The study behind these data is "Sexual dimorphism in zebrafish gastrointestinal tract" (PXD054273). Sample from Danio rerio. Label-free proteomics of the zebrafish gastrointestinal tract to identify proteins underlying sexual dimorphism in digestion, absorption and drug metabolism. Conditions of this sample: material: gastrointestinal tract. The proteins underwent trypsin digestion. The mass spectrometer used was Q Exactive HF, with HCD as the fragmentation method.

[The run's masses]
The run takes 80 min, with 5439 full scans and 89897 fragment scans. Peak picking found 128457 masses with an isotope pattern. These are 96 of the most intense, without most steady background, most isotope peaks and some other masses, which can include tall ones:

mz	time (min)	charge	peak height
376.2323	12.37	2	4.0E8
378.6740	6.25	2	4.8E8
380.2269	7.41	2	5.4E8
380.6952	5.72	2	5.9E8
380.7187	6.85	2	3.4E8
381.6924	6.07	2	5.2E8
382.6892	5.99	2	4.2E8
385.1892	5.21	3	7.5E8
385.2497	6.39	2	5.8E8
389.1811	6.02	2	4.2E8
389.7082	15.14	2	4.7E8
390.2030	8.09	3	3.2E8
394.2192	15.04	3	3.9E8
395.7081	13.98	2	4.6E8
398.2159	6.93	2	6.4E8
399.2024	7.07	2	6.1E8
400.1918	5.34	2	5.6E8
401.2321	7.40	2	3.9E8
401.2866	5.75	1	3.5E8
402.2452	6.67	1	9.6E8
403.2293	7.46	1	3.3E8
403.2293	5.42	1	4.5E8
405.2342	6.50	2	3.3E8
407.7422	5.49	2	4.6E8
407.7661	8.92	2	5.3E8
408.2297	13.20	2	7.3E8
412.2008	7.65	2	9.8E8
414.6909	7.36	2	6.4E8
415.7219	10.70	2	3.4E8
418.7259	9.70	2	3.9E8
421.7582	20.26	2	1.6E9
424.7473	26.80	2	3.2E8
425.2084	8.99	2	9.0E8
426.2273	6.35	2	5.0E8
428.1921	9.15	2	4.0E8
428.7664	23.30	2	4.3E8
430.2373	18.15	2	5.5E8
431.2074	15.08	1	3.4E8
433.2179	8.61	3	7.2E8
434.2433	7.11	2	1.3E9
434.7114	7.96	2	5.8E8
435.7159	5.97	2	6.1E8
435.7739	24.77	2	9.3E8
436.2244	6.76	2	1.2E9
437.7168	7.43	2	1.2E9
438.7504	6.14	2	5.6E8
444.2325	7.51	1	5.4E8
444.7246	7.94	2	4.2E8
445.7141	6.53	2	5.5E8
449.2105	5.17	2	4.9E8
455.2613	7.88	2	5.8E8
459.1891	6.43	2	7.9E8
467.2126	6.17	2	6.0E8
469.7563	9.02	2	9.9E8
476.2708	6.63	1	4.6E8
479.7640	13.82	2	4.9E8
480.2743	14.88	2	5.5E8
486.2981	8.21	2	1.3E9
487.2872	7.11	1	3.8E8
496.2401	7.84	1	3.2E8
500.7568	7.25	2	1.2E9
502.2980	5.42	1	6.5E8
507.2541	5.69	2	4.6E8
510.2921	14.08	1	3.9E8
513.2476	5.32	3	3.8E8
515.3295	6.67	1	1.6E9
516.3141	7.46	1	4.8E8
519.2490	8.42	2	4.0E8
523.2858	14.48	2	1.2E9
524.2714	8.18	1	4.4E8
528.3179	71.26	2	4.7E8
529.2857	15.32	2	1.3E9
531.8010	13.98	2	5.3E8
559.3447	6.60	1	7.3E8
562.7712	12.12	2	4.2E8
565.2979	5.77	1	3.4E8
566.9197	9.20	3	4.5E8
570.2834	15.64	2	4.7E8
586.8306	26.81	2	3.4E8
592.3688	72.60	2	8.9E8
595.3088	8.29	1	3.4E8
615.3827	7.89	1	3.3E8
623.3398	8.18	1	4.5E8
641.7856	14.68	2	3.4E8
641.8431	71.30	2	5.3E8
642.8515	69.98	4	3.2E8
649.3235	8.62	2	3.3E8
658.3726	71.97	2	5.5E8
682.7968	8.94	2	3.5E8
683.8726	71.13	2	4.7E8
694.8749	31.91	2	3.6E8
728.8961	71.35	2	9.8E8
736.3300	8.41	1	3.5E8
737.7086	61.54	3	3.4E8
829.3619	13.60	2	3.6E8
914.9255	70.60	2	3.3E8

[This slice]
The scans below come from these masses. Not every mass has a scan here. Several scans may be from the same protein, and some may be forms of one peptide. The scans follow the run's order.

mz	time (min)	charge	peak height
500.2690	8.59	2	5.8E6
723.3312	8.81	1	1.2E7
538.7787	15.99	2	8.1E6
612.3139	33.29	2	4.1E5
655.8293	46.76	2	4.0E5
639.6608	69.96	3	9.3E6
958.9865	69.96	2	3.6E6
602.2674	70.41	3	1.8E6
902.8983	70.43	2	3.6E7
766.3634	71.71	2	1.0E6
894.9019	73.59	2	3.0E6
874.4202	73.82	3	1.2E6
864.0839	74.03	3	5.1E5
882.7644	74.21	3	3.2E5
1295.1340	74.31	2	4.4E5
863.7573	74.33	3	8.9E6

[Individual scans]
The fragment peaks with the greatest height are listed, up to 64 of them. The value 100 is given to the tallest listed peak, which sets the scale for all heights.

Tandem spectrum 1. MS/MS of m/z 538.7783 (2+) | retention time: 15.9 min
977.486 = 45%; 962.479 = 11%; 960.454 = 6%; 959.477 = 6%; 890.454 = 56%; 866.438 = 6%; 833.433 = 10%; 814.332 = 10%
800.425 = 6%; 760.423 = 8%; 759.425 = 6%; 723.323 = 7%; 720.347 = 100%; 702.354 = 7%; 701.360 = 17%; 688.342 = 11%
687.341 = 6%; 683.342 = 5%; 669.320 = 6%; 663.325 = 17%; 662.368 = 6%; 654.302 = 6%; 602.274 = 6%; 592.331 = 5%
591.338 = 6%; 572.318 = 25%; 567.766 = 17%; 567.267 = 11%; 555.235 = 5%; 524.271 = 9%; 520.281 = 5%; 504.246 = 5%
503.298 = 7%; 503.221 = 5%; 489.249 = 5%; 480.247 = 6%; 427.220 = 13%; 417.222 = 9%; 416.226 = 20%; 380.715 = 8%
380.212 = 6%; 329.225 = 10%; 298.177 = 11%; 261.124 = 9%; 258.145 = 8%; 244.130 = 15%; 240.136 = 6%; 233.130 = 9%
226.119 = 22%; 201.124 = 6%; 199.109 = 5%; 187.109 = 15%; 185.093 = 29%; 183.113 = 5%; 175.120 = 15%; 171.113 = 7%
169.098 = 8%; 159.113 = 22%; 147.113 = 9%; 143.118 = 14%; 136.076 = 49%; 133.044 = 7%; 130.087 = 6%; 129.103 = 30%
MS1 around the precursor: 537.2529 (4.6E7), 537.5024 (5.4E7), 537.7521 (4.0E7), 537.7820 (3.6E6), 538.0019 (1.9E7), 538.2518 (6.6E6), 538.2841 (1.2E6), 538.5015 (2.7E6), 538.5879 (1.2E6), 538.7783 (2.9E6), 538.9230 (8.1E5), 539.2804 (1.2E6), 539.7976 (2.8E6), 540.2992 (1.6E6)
Peak labels:
* 133.044 = C(cam) immonium
* 143.118 = internal GL-28
* 159.113 = a2
* 169.098 = b2-18
* 171.113 = internal GL
* 175.120 = y1
* 187.109 = b2
* 226.119 = b3-18
* 240.136 = internal SGL-18
* 244.130 = b3
* 258.145 = internal SGL
* 417.222 = y7^2+
* 480.247 = y9-18^2+
* 489.249 = y9^2+
* 503.298 = y4
* 663.325 = y5
* 720.347 = y6
* 833.433 = y7
* 890.454 = y8
* 959.477 = y9-18
* 960.454 = y9-17
* 977.486 = y9
Ranking:
  VSGLGC(+57.02)NTIR (0.99)

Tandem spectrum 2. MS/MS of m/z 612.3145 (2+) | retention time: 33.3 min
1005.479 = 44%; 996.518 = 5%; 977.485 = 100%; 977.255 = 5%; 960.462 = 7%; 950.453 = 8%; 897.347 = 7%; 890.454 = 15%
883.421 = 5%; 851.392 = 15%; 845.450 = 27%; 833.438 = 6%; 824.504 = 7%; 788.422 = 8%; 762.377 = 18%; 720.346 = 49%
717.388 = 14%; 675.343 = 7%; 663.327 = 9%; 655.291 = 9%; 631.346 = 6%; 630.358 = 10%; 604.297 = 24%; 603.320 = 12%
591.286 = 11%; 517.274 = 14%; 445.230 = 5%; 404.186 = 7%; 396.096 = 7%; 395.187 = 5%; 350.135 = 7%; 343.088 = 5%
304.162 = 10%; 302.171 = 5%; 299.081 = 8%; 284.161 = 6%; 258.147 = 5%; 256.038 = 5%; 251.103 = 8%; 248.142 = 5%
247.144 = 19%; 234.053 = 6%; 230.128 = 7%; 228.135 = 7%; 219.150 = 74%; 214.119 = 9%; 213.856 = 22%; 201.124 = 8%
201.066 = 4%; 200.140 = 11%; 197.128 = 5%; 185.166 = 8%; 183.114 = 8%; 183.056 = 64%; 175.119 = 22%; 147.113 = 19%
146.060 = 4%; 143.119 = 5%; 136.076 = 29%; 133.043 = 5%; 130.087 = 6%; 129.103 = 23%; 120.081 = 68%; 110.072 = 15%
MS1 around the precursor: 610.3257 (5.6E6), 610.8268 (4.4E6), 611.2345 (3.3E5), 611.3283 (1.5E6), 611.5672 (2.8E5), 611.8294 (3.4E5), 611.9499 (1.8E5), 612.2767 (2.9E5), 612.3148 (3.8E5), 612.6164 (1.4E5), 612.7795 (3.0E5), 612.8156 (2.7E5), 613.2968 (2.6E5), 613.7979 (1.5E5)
Compared with scan 1, this peptide measures about 147.07 Da heavier. Recurring here: that scan's y1, y5, y6, y7, y8 and y9.
Peak labels:
* 120.081 = F immonium
* 133.043 = C(cam) immonium
* 175.119 = y1
* 219.150 = a2
* 228.135 = internal GLG
* 247.144 = b2
* 258.147 = internal SGL
* 663.327 = y5
* 720.346 = y6
* 833.438 = y7
* 890.454 = y8
* 960.462 = y9-17
* 977.485 = y9
Ranking:
  FVSGLGC(+57.02)NTIR (0.99)

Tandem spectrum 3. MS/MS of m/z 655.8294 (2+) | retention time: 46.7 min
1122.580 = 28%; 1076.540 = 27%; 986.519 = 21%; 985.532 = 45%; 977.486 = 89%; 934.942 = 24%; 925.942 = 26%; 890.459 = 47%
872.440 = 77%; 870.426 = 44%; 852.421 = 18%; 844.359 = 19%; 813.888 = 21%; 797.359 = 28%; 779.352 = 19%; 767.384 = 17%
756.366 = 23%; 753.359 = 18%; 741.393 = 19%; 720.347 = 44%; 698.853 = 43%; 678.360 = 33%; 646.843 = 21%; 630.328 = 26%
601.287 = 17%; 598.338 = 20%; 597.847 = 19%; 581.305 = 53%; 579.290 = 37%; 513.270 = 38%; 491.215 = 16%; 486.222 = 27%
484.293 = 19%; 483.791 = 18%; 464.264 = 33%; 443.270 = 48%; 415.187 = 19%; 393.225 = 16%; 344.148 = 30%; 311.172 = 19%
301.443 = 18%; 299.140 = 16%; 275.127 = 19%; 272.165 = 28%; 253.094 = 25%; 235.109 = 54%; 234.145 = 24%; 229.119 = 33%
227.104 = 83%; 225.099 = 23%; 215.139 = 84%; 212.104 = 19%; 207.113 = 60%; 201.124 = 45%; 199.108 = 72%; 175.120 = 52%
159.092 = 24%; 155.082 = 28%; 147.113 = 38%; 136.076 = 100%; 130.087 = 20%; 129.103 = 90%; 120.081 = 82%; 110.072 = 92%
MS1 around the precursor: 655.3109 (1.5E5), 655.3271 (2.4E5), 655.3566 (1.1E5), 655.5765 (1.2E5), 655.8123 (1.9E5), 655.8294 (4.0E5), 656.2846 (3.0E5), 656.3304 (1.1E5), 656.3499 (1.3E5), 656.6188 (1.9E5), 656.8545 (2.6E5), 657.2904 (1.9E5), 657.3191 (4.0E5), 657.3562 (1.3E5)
Against scan 2, this peptide measures about 87.03 Da heavier. Recurring here: scan 2's y1, y6, y8 and y9.
Peak labels:
* 120.081 = F immonium
* 175.120 = y1
* 207.113 = a2
* 235.109 = b2
* 630.328 = b7-18
* 720.347 = y6
* 872.440 = y8-18
* 890.459 = y8
* 977.486 = y9
Ranking:
  SFVSGLGC(+57.02)NTIR (0.90)

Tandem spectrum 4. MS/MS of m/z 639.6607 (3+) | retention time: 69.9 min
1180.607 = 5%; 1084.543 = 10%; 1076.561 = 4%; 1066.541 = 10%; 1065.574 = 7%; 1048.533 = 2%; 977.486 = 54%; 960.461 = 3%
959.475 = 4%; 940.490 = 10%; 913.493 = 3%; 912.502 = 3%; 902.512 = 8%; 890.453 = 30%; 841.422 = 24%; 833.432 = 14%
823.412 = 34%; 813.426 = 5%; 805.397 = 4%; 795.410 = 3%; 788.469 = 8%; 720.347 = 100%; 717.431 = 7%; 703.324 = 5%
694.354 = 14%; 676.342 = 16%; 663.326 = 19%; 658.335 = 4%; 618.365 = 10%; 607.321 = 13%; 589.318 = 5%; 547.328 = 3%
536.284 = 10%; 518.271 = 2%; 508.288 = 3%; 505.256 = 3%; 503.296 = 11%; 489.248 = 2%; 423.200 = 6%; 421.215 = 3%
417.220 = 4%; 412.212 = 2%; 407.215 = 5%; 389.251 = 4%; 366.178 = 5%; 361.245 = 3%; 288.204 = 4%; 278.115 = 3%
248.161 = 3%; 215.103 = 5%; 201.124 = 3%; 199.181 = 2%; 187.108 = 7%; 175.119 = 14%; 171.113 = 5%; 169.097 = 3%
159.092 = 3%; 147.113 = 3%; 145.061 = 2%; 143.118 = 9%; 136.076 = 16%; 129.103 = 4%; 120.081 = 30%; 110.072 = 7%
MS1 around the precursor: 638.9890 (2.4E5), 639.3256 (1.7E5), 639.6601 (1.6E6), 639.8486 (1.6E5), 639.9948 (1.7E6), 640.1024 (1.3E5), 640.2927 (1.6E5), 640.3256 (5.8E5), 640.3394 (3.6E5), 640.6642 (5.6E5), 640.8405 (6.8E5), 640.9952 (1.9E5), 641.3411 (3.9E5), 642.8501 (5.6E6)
Against scan 3, the neutral mass is about 606.32 Da heavier. Shared peaks include that scan's y1, y6, y8 and y9. Shifted by that mass: scan 3's b2 to 841.422 (b8 here).
Peak labels:
* 110.072 = H immonium
* 120.081 = F immonium
* 143.118 = internal GI-28
* 145.061 = internal SG
* 169.097 = internal VS-18
* 171.113 = internal GI
* 175.119 = y1
* 187.108 = internal VS
* 201.124 = a2
* 288.204 = y2
* 366.178 = b3
* 389.251 = y3
* 412.212 = b8-18^2+
* 417.220 = y7^2+
* 421.215 = b8^2+
* 423.200 = b4
* 489.248 = y9^2+
* 503.296 = y4
* 505.256 = b10-18^2+
* 508.288 = a5
* 518.271 = b5-18
* 536.284 = b5
* 607.321 = b6
* 663.326 = y5
* 676.342 = b7-18
* 694.354 = b7
* 703.324 = y6-17
* 720.347 = y6
* 813.426 = a8
* 823.412 = b8-18
* 833.432 = y7
* 841.422 = b8
* 890.453 = y8
* 912.502 = a9
* 940.490 = b9
* 959.475 = y9-18
* 960.461 = y9-17
* 977.486 = y9
* 1066.541 = b11-18
* 1076.561 = y10
* 1084.543 = b11
Ranking:
  EVHGIASFVSGLGC(+57.02)NTIR (0.99)

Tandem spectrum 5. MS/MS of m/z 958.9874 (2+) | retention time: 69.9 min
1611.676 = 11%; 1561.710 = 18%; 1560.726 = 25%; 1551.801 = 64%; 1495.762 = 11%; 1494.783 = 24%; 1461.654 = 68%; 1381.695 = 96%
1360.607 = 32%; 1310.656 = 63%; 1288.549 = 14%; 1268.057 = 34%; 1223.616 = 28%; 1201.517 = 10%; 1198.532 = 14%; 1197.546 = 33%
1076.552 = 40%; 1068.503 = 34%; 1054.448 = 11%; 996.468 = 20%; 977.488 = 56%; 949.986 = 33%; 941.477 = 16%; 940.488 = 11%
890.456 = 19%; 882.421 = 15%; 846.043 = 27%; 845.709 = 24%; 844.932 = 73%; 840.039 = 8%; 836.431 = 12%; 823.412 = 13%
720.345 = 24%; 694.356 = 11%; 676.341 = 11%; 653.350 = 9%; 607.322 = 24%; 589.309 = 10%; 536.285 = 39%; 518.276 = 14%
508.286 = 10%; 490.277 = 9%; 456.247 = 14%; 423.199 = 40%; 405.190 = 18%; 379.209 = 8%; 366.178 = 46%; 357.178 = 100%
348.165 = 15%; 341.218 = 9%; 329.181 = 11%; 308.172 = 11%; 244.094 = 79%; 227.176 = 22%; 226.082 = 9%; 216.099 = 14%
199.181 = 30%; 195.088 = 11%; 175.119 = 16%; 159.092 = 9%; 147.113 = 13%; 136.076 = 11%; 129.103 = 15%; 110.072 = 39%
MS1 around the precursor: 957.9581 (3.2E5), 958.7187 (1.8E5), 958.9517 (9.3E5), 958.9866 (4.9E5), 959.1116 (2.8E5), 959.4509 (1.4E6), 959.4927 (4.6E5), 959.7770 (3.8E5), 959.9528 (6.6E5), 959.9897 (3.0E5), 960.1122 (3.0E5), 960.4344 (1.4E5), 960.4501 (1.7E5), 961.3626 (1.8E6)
The same neutral mass as scan 4, in a different charge state and at about the same time. Recurring here: that scan's b6, b7, b9, y1, y6, y8, y9 and y10.
Peak labels:
* 110.072 = H immonium
* 175.119 = y1
* 195.088 = internal HG
* 216.099 = internal NT
* 308.172 = internal HGI
* 329.181 = internal NTI
* 348.165 = b3-18
* 366.178 = b3
* 379.209 = internal HGIA
* 405.190 = b4-18
* 423.199 = b4
* 508.286 = a5
* 518.276 = b5-18
* 536.285 = b5
* 589.309 = b6-18
* 607.322 = b6
* 676.341 = b7-18
* 694.356 = b7
* 720.345 = y6
* 823.412 = b8-18
* 844.932 = y16^2+
* 890.456 = y8
* 940.488 = b9
* 949.986 = prec-18^2+
* 977.488 = y9
* 1076.552 = y10
* 1223.616 = y11
* 1310.656 = y12
* 1381.695 = y13
* 1494.783 = y14
* 1551.801 = y15
Ranking:
  EVHGIASFVSGLGC(+57.02)NTIR (0.99)

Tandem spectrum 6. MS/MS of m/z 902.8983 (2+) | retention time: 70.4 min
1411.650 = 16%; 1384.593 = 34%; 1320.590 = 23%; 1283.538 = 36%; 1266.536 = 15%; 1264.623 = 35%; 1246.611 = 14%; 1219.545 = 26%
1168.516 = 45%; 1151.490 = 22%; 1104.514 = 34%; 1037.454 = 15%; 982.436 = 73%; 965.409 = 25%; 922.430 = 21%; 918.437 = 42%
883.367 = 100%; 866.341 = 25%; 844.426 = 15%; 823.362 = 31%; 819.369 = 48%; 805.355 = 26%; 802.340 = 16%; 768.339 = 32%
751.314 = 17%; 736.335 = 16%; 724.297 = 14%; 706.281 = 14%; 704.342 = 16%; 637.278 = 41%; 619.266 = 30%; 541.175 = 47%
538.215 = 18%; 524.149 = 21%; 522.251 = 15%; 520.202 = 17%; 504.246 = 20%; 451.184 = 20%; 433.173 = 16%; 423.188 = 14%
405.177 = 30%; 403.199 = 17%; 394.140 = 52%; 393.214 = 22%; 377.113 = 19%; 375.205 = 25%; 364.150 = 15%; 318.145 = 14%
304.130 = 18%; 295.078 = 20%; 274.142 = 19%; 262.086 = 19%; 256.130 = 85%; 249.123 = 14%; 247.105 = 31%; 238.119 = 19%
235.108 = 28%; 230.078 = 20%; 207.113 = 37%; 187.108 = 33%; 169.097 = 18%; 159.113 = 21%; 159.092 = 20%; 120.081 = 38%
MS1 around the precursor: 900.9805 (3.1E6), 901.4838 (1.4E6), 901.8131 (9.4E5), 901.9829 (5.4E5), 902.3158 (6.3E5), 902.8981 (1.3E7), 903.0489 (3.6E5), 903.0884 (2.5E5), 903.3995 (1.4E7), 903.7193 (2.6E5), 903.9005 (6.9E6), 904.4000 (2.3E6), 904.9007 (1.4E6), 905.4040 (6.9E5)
Peak labels:
* 120.081 = F immonium
* 159.092 = W immonium
* 159.113 = a2
* 169.097 = b2-18
* 187.108 = b2
* 207.113 = internal SF-28
* 230.078 = y2-17
* 235.108 = internal SF
* 247.105 = y2
* 249.123 = internal FT
* 256.130 = b3-18
* 262.086 = internal M(+15.99)N
* 274.142 = b3
* 295.078 = internal M(+15.99)M(+15.99)
* 364.150 = internal FTD
* 375.205 = internal KVM(+15.99)
* 377.113 = y3-17
* 394.140 = y3
* 403.199 = b4-18
* 423.188 = internal SSFT
* 451.184 = internal SFTD
* 504.246 = b5-18
* 522.251 = b5
* 524.149 = y4-17
* 541.175 = y4
* 619.266 = b6-18
* 637.278 = b6
* 704.342 = y6-64
* 751.314 = y6-17
* 768.339 = y6
* 805.355 = b7-18
* 819.369 = y7-64
* 823.362 = b7
* 866.341 = y7-17
* 883.367 = y7
* 918.437 = y8-64
* 922.430 = b8
* 965.409 = y8-17
* 982.436 = y8
* 1037.454 = b9
* 1104.514 = y9-64
* 1151.490 = y9-17
* 1168.516 = y9
* 1219.545 = y10-64
* 1246.611 = b11-18
* 1264.623 = b11
* 1283.538 = y10
* 1320.590 = y11-64
* 1384.593 = y11
* 1411.650 = b12
Ranking:
  VSSFTDWVDKVM(+15.99)M(+15.99)NN (0.99)

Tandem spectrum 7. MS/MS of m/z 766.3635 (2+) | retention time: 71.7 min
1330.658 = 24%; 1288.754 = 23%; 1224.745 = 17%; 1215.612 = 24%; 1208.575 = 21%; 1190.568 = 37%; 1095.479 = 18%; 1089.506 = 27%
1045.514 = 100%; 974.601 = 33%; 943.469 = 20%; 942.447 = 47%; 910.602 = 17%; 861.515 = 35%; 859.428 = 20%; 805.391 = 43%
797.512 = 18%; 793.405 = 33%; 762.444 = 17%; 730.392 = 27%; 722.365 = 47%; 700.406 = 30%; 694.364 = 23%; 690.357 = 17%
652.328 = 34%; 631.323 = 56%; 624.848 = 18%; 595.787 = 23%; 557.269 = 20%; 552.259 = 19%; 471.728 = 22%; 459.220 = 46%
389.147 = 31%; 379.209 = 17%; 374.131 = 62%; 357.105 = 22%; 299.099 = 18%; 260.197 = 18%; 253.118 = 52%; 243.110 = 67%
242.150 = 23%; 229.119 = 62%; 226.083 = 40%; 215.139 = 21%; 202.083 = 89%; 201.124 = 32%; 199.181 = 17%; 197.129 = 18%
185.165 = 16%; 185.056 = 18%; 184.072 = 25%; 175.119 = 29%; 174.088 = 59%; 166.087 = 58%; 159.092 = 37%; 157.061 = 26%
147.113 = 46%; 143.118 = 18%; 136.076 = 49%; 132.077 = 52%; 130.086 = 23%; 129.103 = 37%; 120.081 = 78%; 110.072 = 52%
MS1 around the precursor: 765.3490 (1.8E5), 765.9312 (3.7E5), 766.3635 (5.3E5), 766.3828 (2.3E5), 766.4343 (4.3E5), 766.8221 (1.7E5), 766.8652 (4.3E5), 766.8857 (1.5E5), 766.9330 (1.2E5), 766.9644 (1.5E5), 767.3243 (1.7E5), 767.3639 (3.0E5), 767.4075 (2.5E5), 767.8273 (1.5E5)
Peak labels:
* 110.072 = H immonium
* 120.081 = F immonium
* 159.092 = W immonium
* 166.087 = y1
* 174.088 = a2
* 184.072 = b2-18
* 185.056 = b2-17
* 201.124 = internal EV-28
* 202.083 = b2
* 229.119 = internal EV
* 242.150 = internal GIA
* 253.118 = y2
* 299.099 = b3-18
* 357.105 = b4-17
* 374.131 = b4
* 379.209 = internal HGIA
* 552.259 = internal WEVH
* 595.787 = b11-18^2+
* 631.323 = y6
* 730.392 = y7
* 859.428 = y8
* 1045.514 = y9
* 1095.479 = b10
* 1190.568 = b11-18
* 1208.575 = b11
* 1215.612 = y11
* 1330.658 = y12
Ranking:
  NSDGIWEVHGIASF (0.99)

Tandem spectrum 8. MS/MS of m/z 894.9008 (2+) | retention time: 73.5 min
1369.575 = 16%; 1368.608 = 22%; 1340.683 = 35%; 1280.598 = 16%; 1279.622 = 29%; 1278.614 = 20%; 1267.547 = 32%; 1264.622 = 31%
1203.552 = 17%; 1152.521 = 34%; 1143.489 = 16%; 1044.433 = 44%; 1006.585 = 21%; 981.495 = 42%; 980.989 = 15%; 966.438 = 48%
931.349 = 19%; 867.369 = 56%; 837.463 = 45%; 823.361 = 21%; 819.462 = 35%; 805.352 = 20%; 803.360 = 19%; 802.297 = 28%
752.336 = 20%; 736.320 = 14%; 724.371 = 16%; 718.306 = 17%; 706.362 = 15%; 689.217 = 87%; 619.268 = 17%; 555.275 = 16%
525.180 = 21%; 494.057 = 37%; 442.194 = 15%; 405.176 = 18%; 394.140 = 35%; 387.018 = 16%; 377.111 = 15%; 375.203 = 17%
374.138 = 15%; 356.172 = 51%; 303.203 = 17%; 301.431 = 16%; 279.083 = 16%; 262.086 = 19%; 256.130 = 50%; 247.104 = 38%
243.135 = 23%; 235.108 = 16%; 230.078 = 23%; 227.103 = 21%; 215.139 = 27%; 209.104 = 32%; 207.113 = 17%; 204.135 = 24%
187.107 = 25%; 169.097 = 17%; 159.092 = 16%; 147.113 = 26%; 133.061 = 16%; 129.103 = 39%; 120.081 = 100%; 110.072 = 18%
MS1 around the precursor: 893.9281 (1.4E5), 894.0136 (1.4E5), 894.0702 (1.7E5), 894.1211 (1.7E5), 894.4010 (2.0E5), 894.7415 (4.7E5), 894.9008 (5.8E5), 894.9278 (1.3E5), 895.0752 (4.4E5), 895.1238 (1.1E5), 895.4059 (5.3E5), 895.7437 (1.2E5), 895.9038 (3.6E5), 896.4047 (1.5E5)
Relative to scan 6, this peptide measures about 15.99 Da lighter. Recurring here: that scan's b2, b7, b11, y2 and y3. Shifted by that mass: that scan's y4 to 525.180, y6 to 752.336, y7 to 867.369, y8 to 966.438, y9 to 1152.521.
Peak labels:
* 120.081 = F immonium
* 133.061 = y1
* 159.092 = W immonium
* 169.097 = b2-18
* 187.107 = b2
* 230.078 = y2-17
* 247.104 = y2
* 256.130 = b3-18
* 377.111 = y3-17
* 394.140 = y3
* 525.180 = y4
* 619.268 = b6-18
* 752.336 = y6
* 805.352 = b7-18
* 823.361 = b7
* 867.369 = y7
* 966.438 = y8
* 1152.521 = y9
* 1203.552 = y10-64
* 1264.622 = b11
* 1267.547 = y10
Ranking:
  VSSFTDWVDKVMM(+15.99)NN (0.98)

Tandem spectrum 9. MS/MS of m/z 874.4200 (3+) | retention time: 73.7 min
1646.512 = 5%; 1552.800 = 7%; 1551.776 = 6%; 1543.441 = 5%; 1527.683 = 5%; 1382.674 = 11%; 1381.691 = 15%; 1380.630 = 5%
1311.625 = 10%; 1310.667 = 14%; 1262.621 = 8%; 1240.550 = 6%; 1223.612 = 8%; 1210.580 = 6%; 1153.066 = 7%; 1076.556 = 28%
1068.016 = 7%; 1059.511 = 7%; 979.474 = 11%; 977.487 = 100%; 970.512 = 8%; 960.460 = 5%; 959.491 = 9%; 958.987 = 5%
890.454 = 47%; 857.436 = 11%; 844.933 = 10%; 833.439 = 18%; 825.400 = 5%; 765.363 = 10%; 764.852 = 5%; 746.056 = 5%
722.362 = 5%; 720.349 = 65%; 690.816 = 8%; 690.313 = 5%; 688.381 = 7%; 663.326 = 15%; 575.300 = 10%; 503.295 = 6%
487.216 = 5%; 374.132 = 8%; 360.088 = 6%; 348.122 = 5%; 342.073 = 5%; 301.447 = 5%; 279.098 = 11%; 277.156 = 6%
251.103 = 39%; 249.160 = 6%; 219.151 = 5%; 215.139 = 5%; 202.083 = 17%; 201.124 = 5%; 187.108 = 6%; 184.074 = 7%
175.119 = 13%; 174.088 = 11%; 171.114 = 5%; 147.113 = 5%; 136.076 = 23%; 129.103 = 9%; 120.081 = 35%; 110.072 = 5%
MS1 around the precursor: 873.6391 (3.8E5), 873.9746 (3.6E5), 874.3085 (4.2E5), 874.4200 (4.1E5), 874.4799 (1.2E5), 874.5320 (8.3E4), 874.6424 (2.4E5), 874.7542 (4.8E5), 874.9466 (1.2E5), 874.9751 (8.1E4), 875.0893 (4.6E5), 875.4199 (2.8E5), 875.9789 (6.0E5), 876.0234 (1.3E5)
Against scan 4, the neutral mass is about 704.28 Da heavier. The peaks in common include scan 4's y1, y4, y5, y6, y7, y8, y9 and y10.
Peak labels:
* 110.072 = H immonium
* 120.081 = F immonium
* 171.114 = internal GI
* 174.088 = a2
* 175.119 = y1
* 184.074 = b2-18
* 187.108 = internal VS
* 202.083 = b2
* 215.139 = internal TI
* 348.122 = internal W(+31.99)E
* 374.132 = b4
* 487.216 = b5
* 503.295 = y4
* 663.326 = y5
* 690.816 = b13-18^2+
* 720.349 = y6
* 833.439 = y7
* 844.933 = y16^2+
* 890.454 = y8
* 958.987 = y18^2+
* 959.491 = y18^2+ 13C
* 960.460 = y9-17
* 977.487 = y9
* 1068.016 = y19^2+
* 1076.556 = y10
* 1153.066 = y21^2+
* 1210.580 = y22^2+
* 1310.667 = y12
* 1380.630 = b13-18
* 1381.691 = y13
* 1527.683 = b14-18
Ranking:
  NSDGIW(+31.99)EVHGIASFVSGLGC(+57.02)NTIR (0.90)

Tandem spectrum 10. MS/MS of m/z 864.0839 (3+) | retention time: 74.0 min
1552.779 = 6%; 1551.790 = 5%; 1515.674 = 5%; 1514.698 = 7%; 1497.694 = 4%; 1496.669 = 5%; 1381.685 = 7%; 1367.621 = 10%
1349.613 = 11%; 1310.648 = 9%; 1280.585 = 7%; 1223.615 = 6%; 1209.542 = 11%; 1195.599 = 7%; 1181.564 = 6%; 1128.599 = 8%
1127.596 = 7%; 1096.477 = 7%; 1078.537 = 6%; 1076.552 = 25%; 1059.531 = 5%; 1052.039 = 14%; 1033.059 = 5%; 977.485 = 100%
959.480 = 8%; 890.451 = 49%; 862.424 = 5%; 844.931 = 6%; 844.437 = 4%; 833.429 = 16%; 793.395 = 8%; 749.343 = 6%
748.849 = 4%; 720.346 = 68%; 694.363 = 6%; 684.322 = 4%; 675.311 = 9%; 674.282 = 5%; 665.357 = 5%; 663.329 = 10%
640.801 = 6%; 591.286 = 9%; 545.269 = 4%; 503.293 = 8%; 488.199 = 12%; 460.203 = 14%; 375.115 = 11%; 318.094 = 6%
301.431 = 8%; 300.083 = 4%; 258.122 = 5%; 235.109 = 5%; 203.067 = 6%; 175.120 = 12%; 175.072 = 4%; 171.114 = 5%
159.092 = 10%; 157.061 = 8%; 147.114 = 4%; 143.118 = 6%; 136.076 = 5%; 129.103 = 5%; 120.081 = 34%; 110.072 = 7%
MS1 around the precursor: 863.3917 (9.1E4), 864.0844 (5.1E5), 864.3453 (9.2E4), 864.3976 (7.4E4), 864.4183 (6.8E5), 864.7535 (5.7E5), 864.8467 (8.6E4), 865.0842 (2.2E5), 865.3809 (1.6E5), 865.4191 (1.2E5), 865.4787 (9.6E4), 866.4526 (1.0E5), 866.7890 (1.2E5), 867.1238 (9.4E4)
Compared with scan 9, this peptide measures about 31.01 Da lighter. The peaks in common include that scan's y6, y7, y8, y9, y10, y12, y13 and y16^2+.
Peak labels:
* 110.072 = H immonium
* 120.081 = F immonium
* 143.118 = internal GI-28
* 159.092 = W immonium
* 171.114 = internal GI
* 175.072 = a2
* 175.120 = y1
* 203.067 = b2
* 235.109 = internal SF
* 300.083 = b3-18
* 318.094 = b3
* 375.115 = b4
* 460.203 = a5
* 488.199 = b5
* 503.293 = y4
* 640.801 = b12^2+
* 663.329 = y5
* 674.282 = b6
* 675.311 = b13-18^2+
* 684.322 = b13^2+
* 720.346 = y6
* 748.849 = b14-18^2+
* 749.343 = b14-17^2+
* 833.429 = y7
* 844.931 = y16^2+
* 890.451 = y8
* 959.480 = y9-18
* 977.485 = y9
* 1052.039 = y19^2+
* 1059.531 = y10-17
* 1076.552 = y10
* 1096.477 = b10
* 1181.564 = a11
* 1209.542 = b11
* 1223.615 = y11
* 1280.585 = b12
* 1310.648 = y12
* 1349.613 = b13-18
* 1367.621 = b13
* 1381.685 = y13
* 1496.669 = b14-18
* 1514.698 = b14
* 1551.790 = y15
Ranking:
  N(+0.98)SDGIWEVHGIASFVSGLGC(+57.02)NTIR (0.98)

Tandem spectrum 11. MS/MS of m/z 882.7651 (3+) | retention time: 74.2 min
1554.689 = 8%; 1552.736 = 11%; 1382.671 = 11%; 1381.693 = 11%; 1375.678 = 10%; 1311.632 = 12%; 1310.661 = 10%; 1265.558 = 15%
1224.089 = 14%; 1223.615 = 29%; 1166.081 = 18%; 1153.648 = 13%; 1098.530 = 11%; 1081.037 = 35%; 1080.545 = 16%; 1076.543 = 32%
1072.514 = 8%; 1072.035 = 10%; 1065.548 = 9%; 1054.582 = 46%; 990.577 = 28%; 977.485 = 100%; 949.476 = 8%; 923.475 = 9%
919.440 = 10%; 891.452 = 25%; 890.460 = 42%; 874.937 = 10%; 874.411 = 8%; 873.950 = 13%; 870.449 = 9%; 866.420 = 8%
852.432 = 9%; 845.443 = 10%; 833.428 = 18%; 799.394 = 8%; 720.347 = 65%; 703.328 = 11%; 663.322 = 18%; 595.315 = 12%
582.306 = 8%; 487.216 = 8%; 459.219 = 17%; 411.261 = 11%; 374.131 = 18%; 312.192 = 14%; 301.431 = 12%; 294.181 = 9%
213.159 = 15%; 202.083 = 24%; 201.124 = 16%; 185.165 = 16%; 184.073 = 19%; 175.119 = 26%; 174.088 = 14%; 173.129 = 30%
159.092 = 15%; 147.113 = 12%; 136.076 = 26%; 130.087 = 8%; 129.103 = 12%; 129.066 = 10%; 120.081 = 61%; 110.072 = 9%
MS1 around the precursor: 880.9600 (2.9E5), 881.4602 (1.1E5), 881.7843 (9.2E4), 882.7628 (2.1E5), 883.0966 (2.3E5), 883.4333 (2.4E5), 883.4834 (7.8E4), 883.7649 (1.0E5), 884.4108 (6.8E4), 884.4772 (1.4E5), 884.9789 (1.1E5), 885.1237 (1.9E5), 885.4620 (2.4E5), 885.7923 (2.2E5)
Peak labels:
* 110.072 = H immonium
* 120.081 = F immonium
* 159.092 = W immonium
* 174.088 = a2
* 175.119 = y1
* 184.073 = b2-18
* 202.083 = b2
* 374.131 = b4
* 459.219 = a5
* 487.216 = b5
* 663.322 = y5
* 703.328 = y6-17
* 720.347 = y6
* 833.428 = y7
* 890.460 = y8
* 977.485 = y9
* 1072.035 = y19-17^2+
* 1072.514 = b20^2+
* 1076.543 = y10
* 1080.545 = y19^2+
* 1081.037 = y19^2+ 13C
* 1223.615 = y11
* 1310.661 = y12
* 1381.693 = y13
* 1552.736 = b14-18
Ranking:
  NSDGIWEVH(+57.02)GIASFVSGLGC(+57.02)NTIR (0.50)
  NSDGIWE(+57.02)VHGIASFVSGLGC(+57.02)NTIR (0.20)

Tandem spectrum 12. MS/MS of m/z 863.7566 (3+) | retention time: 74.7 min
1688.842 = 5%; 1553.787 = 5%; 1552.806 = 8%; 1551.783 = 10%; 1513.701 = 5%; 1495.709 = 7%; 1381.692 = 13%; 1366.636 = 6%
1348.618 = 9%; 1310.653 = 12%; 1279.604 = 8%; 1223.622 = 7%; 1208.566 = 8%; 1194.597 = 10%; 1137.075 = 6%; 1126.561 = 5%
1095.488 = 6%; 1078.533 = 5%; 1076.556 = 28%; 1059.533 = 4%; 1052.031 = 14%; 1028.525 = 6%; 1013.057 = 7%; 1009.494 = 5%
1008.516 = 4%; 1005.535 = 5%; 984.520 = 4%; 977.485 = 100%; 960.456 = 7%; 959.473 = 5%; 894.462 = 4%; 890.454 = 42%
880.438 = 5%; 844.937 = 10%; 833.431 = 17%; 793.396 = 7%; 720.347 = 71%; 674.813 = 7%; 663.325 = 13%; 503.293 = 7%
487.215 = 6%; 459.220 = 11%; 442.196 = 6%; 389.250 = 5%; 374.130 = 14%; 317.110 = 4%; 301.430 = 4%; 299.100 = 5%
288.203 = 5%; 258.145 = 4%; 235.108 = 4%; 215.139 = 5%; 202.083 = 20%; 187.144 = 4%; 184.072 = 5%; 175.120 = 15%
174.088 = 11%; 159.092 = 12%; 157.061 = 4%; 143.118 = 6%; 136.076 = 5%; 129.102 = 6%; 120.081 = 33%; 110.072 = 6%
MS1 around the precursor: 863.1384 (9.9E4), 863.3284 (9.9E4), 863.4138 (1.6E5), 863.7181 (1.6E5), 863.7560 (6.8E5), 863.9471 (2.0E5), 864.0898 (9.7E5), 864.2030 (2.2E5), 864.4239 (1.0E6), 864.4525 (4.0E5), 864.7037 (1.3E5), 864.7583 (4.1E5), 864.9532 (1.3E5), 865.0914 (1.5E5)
Compared with scan 10, the neutral mass is about 0.98 Da lighter. The peaks in common include scan 10's y9, y10, y11, y12, y13, y15, y16^2+ and y19^2+. Shifted by that mass: that scan's b2 to 202.083, b3 to 317.110, b4 to 374.130, b5 to 487.215, b10 to 1095.488.
Peak labels:
* 110.072 = H immonium
* 120.081 = F immonium
* 159.092 = W immonium
* 174.088 = a2
* 175.120 = y1
* 184.072 = b2-18
* 187.144 = internal TI-28
* 202.083 = b2
* 215.139 = internal TI
* 235.108 = internal SF
* 258.145 = internal SGL
* 288.203 = y2
* 299.100 = b3-18
* 317.110 = b3
* 374.130 = b4
* 389.250 = y3
* 459.220 = a5
* 487.215 = b5
* 503.293 = y4
* 663.325 = y5
* 674.813 = b13-18^2+
* 720.347 = y6
* 833.431 = y7
* 844.937 = y16^2+
* 890.454 = y8
* 894.462 = y17^2+
* 959.473 = y9-18
* 960.456 = y9-17
* 977.485 = y9
* 1052.031 = y19^2+
* 1059.533 = y10-17
* 1076.556 = y10
* 1095.488 = b10
* 1137.075 = y21^2+
* 1194.597 = y22^2+
* 1208.566 = b11
* 1223.622 = y11
* 1279.604 = b12
* 1310.653 = y12
* 1348.618 = b13-18
* 1366.636 = b13
* 1381.692 = y13
* 1495.709 = b14-18
* 1513.701 = b14
* 1551.783 = y15
* 1688.842 = y16
Ranking:
  NSDGIWEVHGIASFVSGLGC(+57.02)NTIR (0.99)

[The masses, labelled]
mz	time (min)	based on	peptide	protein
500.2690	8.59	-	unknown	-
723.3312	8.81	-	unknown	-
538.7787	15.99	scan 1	VSGLGC(+57.02)NTIR	ela3l
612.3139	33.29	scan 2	FVSGLGC(+57.02)NTIR	ela3l
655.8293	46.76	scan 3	SFVSGLGC(+57.02)NTIR	ela3l
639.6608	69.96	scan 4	EVHGIASFVSGLGC(+57.02)NTIR	ela3l
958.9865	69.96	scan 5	EVHGIASFVSGLGC(+57.02)NTIR	ela3l
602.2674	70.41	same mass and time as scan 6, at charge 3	VSSFTDWVDKVM(+15.99)M(+15.99)NN	ela3l
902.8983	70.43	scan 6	VSSFTDWVDKVM(+15.99)M(+15.99)NN	ela3l
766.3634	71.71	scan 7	NSDGIWEVHGIASF	ela3l
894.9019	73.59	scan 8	VSSFTDWVDKVMM(+15.99)NN	ela3l
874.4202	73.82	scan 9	NSDGIW(+31.99)EVHGIASFVSGLGC(+57.02)NTIR	ela3l
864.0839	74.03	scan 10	N(+0.98)SDGIWEVHGIASFVSGLGC(+57.02)NTIR	ela3l
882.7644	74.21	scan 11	NSDGIWEVH(+57.02)GIASFVSGLGC(+57.02)NTIR (only a guess)	ela3l, if the peptide is right
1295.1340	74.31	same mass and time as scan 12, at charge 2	NSDGIWEVHGIASFVSGLGC(+57.02)NTIR	ela3l
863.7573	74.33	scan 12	NSDGIWEVHGIASFVSGLGC(+57.02)NTIR	ela3l

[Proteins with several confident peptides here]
- Scans 1, 2, 3, 4, 5, 6, 7, 8, 9, 10 and 12: 7 peptides of Ela3l protein (ela3l, Q504D4). These scans cover residues 156-179 and 187-201 of its 201 residues. Scan 11 may belong here too.